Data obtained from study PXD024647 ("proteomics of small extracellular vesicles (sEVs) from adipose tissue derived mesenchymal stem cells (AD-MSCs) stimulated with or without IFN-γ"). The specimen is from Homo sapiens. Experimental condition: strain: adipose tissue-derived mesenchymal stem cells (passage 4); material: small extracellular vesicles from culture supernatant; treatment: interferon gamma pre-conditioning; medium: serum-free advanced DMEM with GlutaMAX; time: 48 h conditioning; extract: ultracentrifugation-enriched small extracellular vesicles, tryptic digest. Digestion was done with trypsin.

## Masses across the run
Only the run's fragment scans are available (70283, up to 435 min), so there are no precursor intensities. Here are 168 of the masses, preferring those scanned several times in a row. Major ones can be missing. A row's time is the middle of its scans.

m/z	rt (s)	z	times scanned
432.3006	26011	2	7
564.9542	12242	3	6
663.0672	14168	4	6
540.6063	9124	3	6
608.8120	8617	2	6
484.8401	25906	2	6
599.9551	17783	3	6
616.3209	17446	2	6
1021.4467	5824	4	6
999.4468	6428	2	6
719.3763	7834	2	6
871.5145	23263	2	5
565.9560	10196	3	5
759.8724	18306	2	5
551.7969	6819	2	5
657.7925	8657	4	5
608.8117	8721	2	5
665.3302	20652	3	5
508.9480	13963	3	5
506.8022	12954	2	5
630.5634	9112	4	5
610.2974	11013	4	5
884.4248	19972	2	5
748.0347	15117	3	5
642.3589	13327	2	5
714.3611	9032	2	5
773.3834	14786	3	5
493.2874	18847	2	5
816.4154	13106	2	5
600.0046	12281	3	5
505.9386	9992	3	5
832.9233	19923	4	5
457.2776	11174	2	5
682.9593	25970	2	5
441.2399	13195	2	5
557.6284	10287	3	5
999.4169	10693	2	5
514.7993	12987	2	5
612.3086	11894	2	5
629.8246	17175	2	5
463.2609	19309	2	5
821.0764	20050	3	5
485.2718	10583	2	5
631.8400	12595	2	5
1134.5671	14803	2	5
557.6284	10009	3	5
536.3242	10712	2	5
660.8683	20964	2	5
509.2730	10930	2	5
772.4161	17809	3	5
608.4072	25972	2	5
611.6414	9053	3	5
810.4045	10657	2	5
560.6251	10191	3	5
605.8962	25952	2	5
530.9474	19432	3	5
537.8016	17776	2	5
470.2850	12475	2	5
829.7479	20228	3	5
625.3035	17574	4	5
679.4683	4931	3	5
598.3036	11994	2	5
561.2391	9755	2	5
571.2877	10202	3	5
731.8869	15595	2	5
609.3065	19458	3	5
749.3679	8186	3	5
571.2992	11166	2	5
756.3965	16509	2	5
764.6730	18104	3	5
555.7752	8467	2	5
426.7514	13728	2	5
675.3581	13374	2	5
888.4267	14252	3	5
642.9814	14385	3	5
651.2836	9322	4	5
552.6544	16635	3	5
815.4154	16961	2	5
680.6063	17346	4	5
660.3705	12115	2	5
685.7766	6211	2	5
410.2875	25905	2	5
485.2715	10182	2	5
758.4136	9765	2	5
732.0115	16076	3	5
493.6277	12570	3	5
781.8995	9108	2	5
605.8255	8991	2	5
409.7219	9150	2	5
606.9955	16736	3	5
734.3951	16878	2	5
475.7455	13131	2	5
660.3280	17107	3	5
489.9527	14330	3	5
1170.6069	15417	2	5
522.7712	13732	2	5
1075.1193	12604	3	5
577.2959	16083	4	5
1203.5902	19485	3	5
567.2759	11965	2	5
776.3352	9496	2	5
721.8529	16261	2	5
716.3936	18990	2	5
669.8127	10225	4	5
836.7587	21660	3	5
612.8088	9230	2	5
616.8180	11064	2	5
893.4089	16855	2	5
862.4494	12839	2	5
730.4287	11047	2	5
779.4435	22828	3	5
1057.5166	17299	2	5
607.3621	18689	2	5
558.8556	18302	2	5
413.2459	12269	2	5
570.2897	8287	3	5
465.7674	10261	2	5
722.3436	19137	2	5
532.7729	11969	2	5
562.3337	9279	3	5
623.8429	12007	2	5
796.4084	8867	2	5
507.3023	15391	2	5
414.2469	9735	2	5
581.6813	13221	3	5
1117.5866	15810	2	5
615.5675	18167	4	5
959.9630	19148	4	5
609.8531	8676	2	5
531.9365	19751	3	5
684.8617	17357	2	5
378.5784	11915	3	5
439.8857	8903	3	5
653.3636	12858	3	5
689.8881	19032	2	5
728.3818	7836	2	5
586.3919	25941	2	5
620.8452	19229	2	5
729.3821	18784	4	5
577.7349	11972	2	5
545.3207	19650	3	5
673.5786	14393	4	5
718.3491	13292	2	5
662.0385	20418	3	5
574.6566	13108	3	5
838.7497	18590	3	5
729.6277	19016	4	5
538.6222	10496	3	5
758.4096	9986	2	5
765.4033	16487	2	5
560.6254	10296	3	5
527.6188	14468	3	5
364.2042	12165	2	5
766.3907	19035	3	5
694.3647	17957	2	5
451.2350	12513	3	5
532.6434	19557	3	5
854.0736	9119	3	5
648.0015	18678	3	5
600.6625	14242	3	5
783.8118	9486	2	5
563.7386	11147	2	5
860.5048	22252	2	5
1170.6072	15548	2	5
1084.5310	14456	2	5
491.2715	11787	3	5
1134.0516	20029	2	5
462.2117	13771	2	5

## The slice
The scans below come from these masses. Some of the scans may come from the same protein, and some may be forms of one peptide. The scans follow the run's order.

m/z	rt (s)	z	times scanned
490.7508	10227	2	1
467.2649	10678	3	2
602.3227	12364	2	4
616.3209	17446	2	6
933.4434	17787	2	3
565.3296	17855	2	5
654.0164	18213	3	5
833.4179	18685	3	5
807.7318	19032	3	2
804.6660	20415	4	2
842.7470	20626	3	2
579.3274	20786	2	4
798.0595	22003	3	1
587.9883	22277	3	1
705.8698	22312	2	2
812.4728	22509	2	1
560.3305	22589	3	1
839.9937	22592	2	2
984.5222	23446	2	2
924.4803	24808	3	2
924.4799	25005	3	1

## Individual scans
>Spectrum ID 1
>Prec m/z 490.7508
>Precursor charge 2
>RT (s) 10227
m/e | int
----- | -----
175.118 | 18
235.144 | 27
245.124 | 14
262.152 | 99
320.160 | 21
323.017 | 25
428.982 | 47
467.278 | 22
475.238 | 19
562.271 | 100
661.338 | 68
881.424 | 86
Hits: {"VGYVSGWGR": "98%"}
Interpreted peaks:
175.118 y1
320.160 b3
475.238 y4
562.271 y5
661.338 y6
881.424 y8

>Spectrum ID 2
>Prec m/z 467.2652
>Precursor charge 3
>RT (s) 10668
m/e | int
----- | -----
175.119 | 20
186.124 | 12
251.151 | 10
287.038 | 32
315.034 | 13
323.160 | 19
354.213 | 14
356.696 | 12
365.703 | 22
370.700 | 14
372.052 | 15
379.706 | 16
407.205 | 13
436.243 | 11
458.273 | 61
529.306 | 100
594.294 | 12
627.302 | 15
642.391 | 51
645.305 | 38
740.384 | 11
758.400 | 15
Hits: {"[Formyl]-IQHHTLLASPVR": "90%"}
Interpreted peaks:
175.119 y1
186.124 y3++
323.160 b5++
354.213 y3-NH3
370.700 b6-H2O++
379.706 b6++
407.205 b3
436.243 b7++
458.273 y4
529.306 y5
627.302 b5-H2O
642.391 y6
645.305 b5
740.384 b6-H2O
758.400 b6

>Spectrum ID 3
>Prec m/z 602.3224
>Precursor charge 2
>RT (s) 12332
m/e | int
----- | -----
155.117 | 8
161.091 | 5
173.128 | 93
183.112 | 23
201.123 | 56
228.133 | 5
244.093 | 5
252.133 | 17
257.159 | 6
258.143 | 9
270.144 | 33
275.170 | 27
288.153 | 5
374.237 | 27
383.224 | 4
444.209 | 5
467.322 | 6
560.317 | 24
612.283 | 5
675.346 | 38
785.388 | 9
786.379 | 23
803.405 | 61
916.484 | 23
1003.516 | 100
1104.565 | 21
Hits: {"VTSIQDWVQK": "99%"}
Interpreted peaks:
173.128 a2
183.112 b2-H2O
201.123 b2
228.133 int. VQ
244.093 int. QD
257.159 y2-H2O
258.143 y2-NH3
270.144 b3-H2O
275.170 y2
288.153 b3
374.237 y3
383.224 b4-H2O
444.209 int. SIQD
560.317 y4
675.346 y5
785.388 y6-H2O
786.379 y6-NH3
803.405 y6
916.484 y7
1003.516 y8
1104.565 y9

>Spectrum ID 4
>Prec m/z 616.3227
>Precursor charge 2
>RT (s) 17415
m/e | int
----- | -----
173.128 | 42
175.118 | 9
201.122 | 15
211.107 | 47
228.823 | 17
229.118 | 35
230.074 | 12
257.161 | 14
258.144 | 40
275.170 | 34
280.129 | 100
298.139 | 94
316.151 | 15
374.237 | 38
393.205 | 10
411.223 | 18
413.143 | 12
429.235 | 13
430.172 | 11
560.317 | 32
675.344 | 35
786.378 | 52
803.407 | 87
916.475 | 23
Against scan 3, this peptide measures about 28.00 Da heavier. Shared peaks include scan 3's y2, y3, y4, y5, y6 and y7. Shifted by that mass: scan 3's b2 to 229.118, b3 to 316.151.
Hits: {"[Formyl]-VTSIQDWVQK": "90%"}
Interpreted peaks:
201.122 a2
211.107 b2-H2O
229.118 b2
257.161 y2-H2O
258.144 y2-NH3
275.170 y2
298.139 b3-H2O
316.151 b3
374.237 y3
393.205 y6-H2O++
411.223 b4-H2O
429.235 b4
430.172 int. QDW
560.317 y4
675.344 y5
786.378 y6-NH3
803.407 y6
916.475 y7

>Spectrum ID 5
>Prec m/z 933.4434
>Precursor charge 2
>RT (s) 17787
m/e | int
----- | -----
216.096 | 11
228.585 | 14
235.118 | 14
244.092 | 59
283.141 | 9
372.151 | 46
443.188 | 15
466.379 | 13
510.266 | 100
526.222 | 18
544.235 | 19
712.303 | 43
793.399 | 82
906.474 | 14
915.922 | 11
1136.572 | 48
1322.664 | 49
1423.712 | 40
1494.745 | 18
Hits: {"[Formyl]-SGAQATWTELPWPHEK": "85%"}
Interpreted peaks:
216.096 a3
235.118 int. PH
244.092 b3
372.151 b4
443.188 b5
510.266 y4
526.222 b6-H2O
544.235 b6
712.303 b7-H2O
793.399 y6
906.474 y7
1136.572 y9
1494.745 y12

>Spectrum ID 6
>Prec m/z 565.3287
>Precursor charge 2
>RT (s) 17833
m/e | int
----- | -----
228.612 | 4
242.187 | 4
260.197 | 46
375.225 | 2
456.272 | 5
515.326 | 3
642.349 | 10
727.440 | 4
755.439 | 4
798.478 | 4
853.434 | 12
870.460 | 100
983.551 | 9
Hits: {"RLWWLDLK": "99%"}
Interpreted peaks:
242.187 y2-H2O
260.197 y2
375.225 y3
456.272 b3
642.349 b4
727.440 a5
755.439 b5
853.434 b6-NH3
870.460 b6
983.551 b7

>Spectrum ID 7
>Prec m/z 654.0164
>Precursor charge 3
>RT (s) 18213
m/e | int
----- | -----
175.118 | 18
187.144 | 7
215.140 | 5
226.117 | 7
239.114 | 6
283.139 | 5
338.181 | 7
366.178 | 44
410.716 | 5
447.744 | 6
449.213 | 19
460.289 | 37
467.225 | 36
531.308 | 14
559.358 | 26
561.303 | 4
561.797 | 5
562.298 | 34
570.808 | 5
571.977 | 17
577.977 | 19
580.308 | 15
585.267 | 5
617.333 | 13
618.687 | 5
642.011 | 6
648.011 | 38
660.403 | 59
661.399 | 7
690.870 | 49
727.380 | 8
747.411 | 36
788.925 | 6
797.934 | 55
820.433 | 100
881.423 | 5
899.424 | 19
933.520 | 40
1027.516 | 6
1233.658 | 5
Hits: {"[Formyl]-SLHTLFGDKLC[Carbamidomethyl]TVATLR": "75%", "S[Formyl]LHTLFGDKLC[Carbamidomethyl]TVATLR": "10%"}
Positional isomers that this scan does not fully resolve.
Interpreted peaks for the leading candidate:
175.118 y1
187.144 int. TL-CO
215.140 int. TL
239.114 int. HT
338.181 a3
366.178 b3
410.716 y7++
449.213 b4-H2O
460.289 y4
467.225 b4
531.308 y9++
559.358 y5
561.797 b10-H2O++
562.298 b5-H2O
570.808 b10++
577.977 y15+++
580.308 b5
617.333 y11++
648.011 precursor-H2O+++
660.403 y6
690.870 y12++
727.380 b6
747.411 y13++
788.925 y14-H2O++
797.934 y14++
820.433 y7
881.423 b8-H2O
899.424 b8
933.520 y8
1027.516 b9
1233.658 y11

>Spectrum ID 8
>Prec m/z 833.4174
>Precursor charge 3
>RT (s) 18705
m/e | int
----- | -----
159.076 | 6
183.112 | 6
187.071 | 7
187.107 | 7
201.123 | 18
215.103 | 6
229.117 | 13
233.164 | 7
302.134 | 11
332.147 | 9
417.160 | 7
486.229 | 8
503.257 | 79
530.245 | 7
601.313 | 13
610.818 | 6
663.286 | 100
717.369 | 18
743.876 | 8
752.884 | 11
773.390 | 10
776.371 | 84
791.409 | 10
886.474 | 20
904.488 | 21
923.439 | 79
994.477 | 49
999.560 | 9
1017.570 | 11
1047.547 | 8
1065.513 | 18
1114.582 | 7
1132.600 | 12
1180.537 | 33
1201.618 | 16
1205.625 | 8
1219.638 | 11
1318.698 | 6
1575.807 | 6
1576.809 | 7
Hits: {"EVGTPHGIILDSVDAAFIC[Carbamidomethyl]PGSSR": "99%"}
Interpreted peaks:
159.076 int. GT
187.071 int. DA
187.107 int. SV
201.123 a2
215.103 int. VD
229.117 b2
302.134 int. DSV
332.147 y6++
417.160 int. DSVD
486.229 y5-NH3
503.257 y5
601.313 b12-H2O++
663.286 y6
717.369 b14++
743.876 b15-H2O++
752.884 b15++
773.390 b8-H2O
776.371 y7
791.409 b8
886.474 b9-H2O
904.488 b9
923.439 y8
994.477 y9
999.560 b10-H2O
1017.570 b10
1065.513 y10
1114.582 b11-H2O
1132.600 b11
1180.537 y11
1201.618 b12-H2O
1219.638 b12
1318.698 b13
1575.807 b16
1576.809 b16 isotope

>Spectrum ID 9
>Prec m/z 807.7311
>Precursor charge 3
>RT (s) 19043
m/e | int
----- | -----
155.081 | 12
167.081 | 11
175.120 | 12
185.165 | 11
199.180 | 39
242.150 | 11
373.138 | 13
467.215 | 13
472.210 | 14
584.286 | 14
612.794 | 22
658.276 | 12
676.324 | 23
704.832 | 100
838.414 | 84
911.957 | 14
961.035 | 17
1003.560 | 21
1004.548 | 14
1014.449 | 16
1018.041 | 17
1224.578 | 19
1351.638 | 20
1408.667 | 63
Hits: {"LLQDEFPGIPSPLDAAVE[Carbamidomethyl]C[Carbamidomethyl]HR": "35%"}
Interpreted peaks:
155.081 int. PG
175.120 y1
199.180 a2
242.150 int. LQ
373.138 int. QDE
472.210 y3
612.794 y10++
658.276 y4
704.832 y12++
838.414 y15++
911.957 y16++
1014.449 y8
1224.578 y10
1408.667 y12

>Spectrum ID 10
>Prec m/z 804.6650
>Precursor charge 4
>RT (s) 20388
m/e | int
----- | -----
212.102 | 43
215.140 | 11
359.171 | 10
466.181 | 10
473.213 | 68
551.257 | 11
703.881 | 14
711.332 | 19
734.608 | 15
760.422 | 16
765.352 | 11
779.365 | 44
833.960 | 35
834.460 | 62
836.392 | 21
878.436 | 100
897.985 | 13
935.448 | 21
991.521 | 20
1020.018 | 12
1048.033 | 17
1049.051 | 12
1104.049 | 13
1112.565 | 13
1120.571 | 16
Hits: {"SETKESIVTEELIVVTSYTLGQC[Carbamidomethyl]RQSEK isolated at M+1": "60%"}
Interpreted peaks:
779.365 y13++
878.436 y15++
935.448 y7
991.521 y17++
1120.571 y19++

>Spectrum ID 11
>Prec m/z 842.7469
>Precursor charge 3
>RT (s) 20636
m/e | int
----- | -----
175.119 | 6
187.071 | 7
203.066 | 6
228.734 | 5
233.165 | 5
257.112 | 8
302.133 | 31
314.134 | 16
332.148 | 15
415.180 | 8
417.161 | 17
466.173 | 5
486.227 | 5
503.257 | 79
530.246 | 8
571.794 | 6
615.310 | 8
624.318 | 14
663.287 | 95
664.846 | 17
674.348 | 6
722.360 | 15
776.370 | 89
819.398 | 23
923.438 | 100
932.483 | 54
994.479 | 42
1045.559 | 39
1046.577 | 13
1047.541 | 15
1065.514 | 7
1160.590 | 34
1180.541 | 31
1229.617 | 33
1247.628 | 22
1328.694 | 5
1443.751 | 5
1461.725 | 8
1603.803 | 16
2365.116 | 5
Against scan 8, this peptide measures about 27.99 Da heavier. The peaks in common include scan 8's y5, y6, y6++, y7, y8, y9, y10 and y11. Shifted by that mass: scan 8's b2 to 257.112, b8 to 819.398, b9 to 932.483, b10 to 1045.559, b11 to 1160.590.
Hits: {"[Formyl]-EVGTPHGIILDSVDAAFIC[Carbamidomethyl]PGSSR": "60%"}
Interpreted peaks:
175.119 y1
187.071 int. DA
203.066 int. DS
257.112 b2
302.133 int. DSV
314.134 b3
332.148 y6++
415.180 b4
417.161 int. DSVD
486.227 y5-NH3
503.257 y5
571.794 b11-H2O++
615.310 b12-H2O++
624.318 b12++
663.287 y6
664.846 b13-H2O++
722.360 b14-H2O++
776.370 y7
819.398 b8
923.438 y8
932.483 b9
994.479 y9
1045.559 b10
1065.514 y10
1160.590 b11
1180.541 y11
1229.617 b12-H2O
1247.628 b12
1328.694 b13-H2O
1461.725 b14
1603.803 b16

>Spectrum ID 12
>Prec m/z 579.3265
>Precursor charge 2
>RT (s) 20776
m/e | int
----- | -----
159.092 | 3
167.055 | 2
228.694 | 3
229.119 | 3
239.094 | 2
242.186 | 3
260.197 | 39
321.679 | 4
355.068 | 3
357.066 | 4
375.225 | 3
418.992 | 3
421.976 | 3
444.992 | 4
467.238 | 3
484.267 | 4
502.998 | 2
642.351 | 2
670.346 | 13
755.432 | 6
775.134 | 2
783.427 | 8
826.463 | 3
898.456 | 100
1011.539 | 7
Relative to scan 6, this peptide measures about 28.00 Da heavier. The peaks in common include that scan's y2 and y3. Moved by the same mass: that scan's b3 to 484.267, b4 to 670.346, b5 to 783.427, b6 to 898.456, b7 to 1011.539.
Hits: {"[Formyl]-RLWWLDLK": "75%"}
Interpreted peaks:
159.092 immonium W
229.119 int. LD
242.186 y2-H2O
260.197 y2
375.225 y3
467.238 b3-NH3
484.267 b3
642.351 a4
670.346 b4
755.432 a5
783.427 b5
898.456 b6
1011.539 b7

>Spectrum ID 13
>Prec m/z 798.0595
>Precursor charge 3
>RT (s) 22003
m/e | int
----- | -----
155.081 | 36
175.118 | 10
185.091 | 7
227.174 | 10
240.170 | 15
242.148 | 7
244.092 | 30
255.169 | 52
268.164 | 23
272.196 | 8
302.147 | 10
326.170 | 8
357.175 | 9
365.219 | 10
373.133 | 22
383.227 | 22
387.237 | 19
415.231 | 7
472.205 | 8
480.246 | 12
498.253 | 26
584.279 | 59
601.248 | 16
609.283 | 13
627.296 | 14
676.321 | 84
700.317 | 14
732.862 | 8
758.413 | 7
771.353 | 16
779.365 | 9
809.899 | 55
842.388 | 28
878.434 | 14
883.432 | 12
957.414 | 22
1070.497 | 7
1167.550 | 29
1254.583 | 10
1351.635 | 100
Hits: {"[Formyl]-LLQDEFPGIPSPLDAAVEC[Carbamidomethyl]HR": "85%"}
Interpreted peaks:
155.081 int. PG
175.118 y1
185.091 int. PS
227.174 a2
242.148 int. LQ
244.092 int. QD
255.169 b2
268.164 int. PGI
302.147 int. FPG
326.170 int. PLD
357.175 int. LQD
365.219 b3-H2O
373.133 int. QDE
383.227 b3
415.231 int. FPGI
472.205 y3
480.246 b4-H2O
498.253 b4
584.279 y10++
601.248 y4
609.283 b5-H2O
627.296 b5
676.321 y12++
700.317 y5
732.862 y13++
771.353 y6
809.899 y15++
842.388 y7
883.432 y16++
957.414 y8
1070.497 y9
1167.550 y10
1254.583 y11
1351.635 y12

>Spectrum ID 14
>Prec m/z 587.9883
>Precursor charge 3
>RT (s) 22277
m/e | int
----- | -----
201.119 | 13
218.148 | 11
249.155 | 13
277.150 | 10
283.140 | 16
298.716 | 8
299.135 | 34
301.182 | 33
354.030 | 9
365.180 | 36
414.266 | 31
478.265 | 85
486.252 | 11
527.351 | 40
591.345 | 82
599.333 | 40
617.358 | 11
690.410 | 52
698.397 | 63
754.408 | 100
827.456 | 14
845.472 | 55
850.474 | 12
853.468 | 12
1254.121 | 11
Hits: {"DLKELVFYYLIM[Oxidation]AK": "99%"}
Interpreted peaks:
201.119 a2
218.148 y2
249.155 int. YL-CO
277.150 int. YL
301.182 y3-CH4SO
365.180 y3
414.266 y4-CH4SO
478.265 y4
486.252 b4
527.351 y5-CH4SO
591.345 y5
599.333 b5
690.410 y6-CH4SO
698.397 b6
754.408 y6
827.456 b7-H2O
845.472 b7
853.468 y7-CH4SO

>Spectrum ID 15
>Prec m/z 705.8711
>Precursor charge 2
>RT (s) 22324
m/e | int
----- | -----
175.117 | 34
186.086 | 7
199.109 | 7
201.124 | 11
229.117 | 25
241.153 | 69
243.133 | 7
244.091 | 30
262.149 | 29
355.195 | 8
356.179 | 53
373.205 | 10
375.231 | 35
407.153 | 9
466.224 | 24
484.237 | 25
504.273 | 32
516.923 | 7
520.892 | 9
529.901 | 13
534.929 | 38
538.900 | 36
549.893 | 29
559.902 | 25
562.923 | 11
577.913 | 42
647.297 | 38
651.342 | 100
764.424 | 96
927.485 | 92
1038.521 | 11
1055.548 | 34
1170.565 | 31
Hits: {"[Formyl]-VLDQYIFELSR": "90%"}
Interpreted peaks:
175.117 y1
201.124 int. LS
229.117 int. LD
241.153 b2
243.133 int. EL
244.091 int. DQ
262.149 y2
356.179 b3
375.231 y3
407.153 int. DQY
466.224 b4-H2O
484.237 b4
504.273 y4
647.297 b5
651.342 y5
764.424 y6
927.485 y7
1038.521 y8-NH3
1055.548 y8
1170.565 y9

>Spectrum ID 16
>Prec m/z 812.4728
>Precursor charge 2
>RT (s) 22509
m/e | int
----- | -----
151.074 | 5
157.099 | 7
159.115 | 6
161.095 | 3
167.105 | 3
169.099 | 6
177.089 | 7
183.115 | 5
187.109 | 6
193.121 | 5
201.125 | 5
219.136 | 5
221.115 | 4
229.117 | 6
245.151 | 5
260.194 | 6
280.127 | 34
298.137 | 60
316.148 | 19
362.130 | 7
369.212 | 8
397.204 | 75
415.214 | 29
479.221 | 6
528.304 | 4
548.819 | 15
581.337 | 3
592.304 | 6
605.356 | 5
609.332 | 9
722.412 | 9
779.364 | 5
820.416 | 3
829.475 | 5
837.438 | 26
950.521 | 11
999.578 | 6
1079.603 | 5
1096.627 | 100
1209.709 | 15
Hits: {"[Formyl]-VTSVIPGLNNIIDIK": "80%", "VTS[Formyl]VIPGLNNIIDIK": "5%"}
Positional isomers that this scan does not fully resolve.
Interpreted peaks for the leading candidate:
201.125 a2
229.117 b2
260.194 y2
298.137 b3-H2O
316.148 b3
397.204 b4-H2O
415.214 b4
528.304 b5
548.819 y10++
605.356 y11++
609.332 int. PGLNNI
829.475 y7
999.578 y9
1079.603 y10-NH3
1096.627 y10
1209.709 y11

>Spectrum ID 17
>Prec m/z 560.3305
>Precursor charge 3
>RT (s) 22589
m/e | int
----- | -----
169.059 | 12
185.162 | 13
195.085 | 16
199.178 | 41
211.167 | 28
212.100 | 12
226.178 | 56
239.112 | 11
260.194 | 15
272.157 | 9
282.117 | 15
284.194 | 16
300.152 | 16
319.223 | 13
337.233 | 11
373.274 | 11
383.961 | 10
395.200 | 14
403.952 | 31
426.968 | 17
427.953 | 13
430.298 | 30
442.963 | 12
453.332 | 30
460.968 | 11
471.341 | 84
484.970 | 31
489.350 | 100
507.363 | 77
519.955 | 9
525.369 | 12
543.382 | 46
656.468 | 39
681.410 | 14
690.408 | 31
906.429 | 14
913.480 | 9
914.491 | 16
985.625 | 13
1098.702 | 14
Hits: {"[Formyl]-SALSGHLETVILGLLK": "80%", "S[Formyl]ALSGHLETVILGLLK": "5%"}
Positional isomers that this scan does not fully resolve.
Interpreted peaks for the leading candidate:
169.059 b2-H2O
260.194 y2
272.157 a3
282.117 int. SGH
284.194 int. ILG
300.152 b3
373.274 y3
395.200 int. LSGH
430.298 y4
543.382 y5
656.468 y6
681.410 y13-H2O++
690.408 y13++
906.429 b9-H2O
985.625 y9
1098.702 y10

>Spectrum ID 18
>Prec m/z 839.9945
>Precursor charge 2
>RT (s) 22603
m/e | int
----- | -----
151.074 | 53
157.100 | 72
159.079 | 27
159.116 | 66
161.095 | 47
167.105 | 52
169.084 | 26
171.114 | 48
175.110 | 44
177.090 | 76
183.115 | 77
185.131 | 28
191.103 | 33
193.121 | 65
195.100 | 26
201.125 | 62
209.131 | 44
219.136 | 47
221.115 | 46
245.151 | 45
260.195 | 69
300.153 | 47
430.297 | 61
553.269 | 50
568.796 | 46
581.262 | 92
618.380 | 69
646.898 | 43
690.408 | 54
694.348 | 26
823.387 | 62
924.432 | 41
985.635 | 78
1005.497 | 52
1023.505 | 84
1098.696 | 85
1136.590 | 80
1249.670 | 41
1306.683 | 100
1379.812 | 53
Hits: {"[Formyl]-SALSGHLETVILGLLK": "40%", "S[Formyl]ALSGHLETVILGLLK": "25%"}
Positional isomers that this scan does not fully resolve.
Interpreted peaks for the leading candidate:
159.079 a2
260.195 y2
300.153 b3
430.297 y4
553.269 a6
568.796 b11++
581.262 b6
618.380 y11++
646.898 y12++
690.408 y13++
694.348 b7
823.387 b8
924.432 b9
985.635 y9
1005.497 b10-H2O
1023.505 b10
1098.696 y10
1136.590 b11
1249.670 b12
1306.683 b13
1379.812 y13

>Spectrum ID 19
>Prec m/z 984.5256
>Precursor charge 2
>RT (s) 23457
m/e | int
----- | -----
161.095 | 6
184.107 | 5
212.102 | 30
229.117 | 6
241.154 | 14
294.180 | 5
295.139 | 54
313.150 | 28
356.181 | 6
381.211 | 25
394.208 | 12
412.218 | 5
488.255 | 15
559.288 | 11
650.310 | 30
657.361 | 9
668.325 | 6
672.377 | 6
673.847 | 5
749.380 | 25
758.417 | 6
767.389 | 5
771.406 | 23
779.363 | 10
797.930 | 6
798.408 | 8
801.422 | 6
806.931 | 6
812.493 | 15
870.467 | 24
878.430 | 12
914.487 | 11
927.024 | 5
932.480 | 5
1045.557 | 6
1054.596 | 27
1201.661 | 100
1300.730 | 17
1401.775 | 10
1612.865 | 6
Hits: {"[Formyl]-VLDPNTVFALVNYISFK": "85%"}
Interpreted peaks:
184.107 int. PN-CO
212.102 int. PN
229.117 int. LD
241.154 b2
294.180 y2
295.139 int. PNT-H2O
313.150 int. PNT
356.181 b3
381.211 y3
412.218 int. PNTV
559.288 int. PNTVF
650.310 b6-H2O
657.361 y5
668.325 b6
749.380 b7-H2O
758.417 y13++
767.389 b7
771.406 y6
797.930 y14-H2O++
806.931 y14++
870.467 y7
1054.596 y9
1201.661 y10
1300.730 y11
1401.775 y12
1612.865 y14

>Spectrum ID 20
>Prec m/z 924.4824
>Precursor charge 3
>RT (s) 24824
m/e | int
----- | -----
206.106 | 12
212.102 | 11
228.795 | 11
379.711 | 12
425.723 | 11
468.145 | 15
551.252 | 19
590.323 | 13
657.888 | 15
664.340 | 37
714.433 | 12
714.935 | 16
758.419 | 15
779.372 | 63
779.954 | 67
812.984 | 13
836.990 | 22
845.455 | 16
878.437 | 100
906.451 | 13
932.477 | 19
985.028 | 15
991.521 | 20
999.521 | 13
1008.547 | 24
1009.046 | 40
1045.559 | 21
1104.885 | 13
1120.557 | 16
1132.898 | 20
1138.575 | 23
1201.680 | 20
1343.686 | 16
Hits: {"ESIVTEELIVVTSYTLGQC[Carbamidomethyl]RQSEK isolated at M+2": "60%"}
Interpreted peaks:
779.372 y13++
878.437 y15++
991.521 y17++
1120.557 y19++

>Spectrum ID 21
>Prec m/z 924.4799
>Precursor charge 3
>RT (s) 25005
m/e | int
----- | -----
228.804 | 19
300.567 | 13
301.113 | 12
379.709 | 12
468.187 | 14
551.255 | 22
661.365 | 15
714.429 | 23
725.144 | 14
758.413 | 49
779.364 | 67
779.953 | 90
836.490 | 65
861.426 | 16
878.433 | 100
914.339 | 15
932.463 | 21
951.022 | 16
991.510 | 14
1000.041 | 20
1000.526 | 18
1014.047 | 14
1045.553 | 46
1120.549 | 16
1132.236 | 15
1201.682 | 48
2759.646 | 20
Hits: {"ESIVTEELIVVTSYTLGQC[Carbamidomethyl]RQSEK isolated at M+2": "60%"}
Interpreted peaks:
779.364 y13++
878.433 y15++
991.510 y17++
1120.549 y19++

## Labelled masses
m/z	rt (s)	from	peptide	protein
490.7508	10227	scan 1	VGYVSGWGR	HP
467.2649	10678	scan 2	[Formyl]-IQHHTLLASPVR	A2M of Bos taurus, a contaminant
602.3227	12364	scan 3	VTSIQDWVQK	HP
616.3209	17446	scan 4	[Formyl]-VTSIQDWVQK	HP
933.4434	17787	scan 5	[Formyl]-SGAQATWTELPWPHEK	HPX
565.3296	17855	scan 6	RLWWLDLK	HPX
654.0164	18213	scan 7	[Formyl]-SLHTLFGDKLC[Carbamidomethyl]TVATLR (site uncertain)	ALB
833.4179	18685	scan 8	EVGTPHGIILDSVDAAFIC[Carbamidomethyl]PGSSR	HPX
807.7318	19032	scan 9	LLQDEFPGIPSPLDAAVE[Carbamidomethyl]C[Carbamidomethyl]HR (only a guess)	HPX, if the peptide is right
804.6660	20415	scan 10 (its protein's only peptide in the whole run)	SETKESIVTEELIVVTSYTLGQC[Carbamidomethyl]RQSEK isolated at M+1 (uncertain)	STK17A, if the peptide is right (rests on one peptide)
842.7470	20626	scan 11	[Formyl]-EVGTPHGIILDSVDAAFIC[Carbamidomethyl]PGSSR (uncertain)	HPX, if the peptide is right
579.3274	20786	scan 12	[Formyl]-RLWWLDLK (uncertain)	HPX, if the peptide is right
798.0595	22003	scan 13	[Formyl]-LLQDEFPGIPSPLDAAVEC[Carbamidomethyl]HR	HPX
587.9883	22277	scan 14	DLKELVFYYLIM[Oxidation]AK	A2M of Bos taurus, a contaminant
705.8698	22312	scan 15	[Formyl]-VLDQYIFELSR	GC of Bos taurus, a contaminant
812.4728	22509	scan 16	[Formyl]-VTSVIPGLNNIIDIK (site uncertain)	BPIFA1
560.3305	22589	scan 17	[Formyl]-SALSGHLETVILGLLK (site uncertain)	ANXA2 (or a close relative)
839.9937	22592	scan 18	[Formyl]-SALSGHLETVILGLLK (only a guess)	ANXA2 (or a close relative), if the peptide is right
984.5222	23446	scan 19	[Formyl]-VLDPNTVFALVNYISFK	SERPINA1 of Bos taurus, a contaminant
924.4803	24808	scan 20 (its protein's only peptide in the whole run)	ESIVTEELIVVTSYTLGQC[Carbamidomethyl]RQSEK isolated at M+2 (uncertain)	STK17A, if the peptide is right (rests on one peptide)
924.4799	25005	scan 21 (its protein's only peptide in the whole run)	ESIVTEELIVVTSYTLGQC[Carbamidomethyl]RQSEK isolated at M+2 (uncertain)	STK17A, if the peptide is right (rests on one peptide)

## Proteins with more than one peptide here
- Scans 1, 3 and 4: 2 peptides of Haptoglobin (HP, P00738). These scans cover residues 278-286 and 392-401 of its 406 residues.
- Scans 2 and 14: 2 peptides of Alpha-2-macroglobulin (A2M, Q7SIH1, Bos taurus), a common contaminant. These scans cover residues 489-502 and 699-710 of its 1510 residues.
- Scans 5, 6, 8 and 13: 4 peptides of Hemopexin (HPX, P02790). These scans cover residues 131-151, 348-371 and 379-402 of its 462 residues. Scans 9, 11 and 12 may belong here too.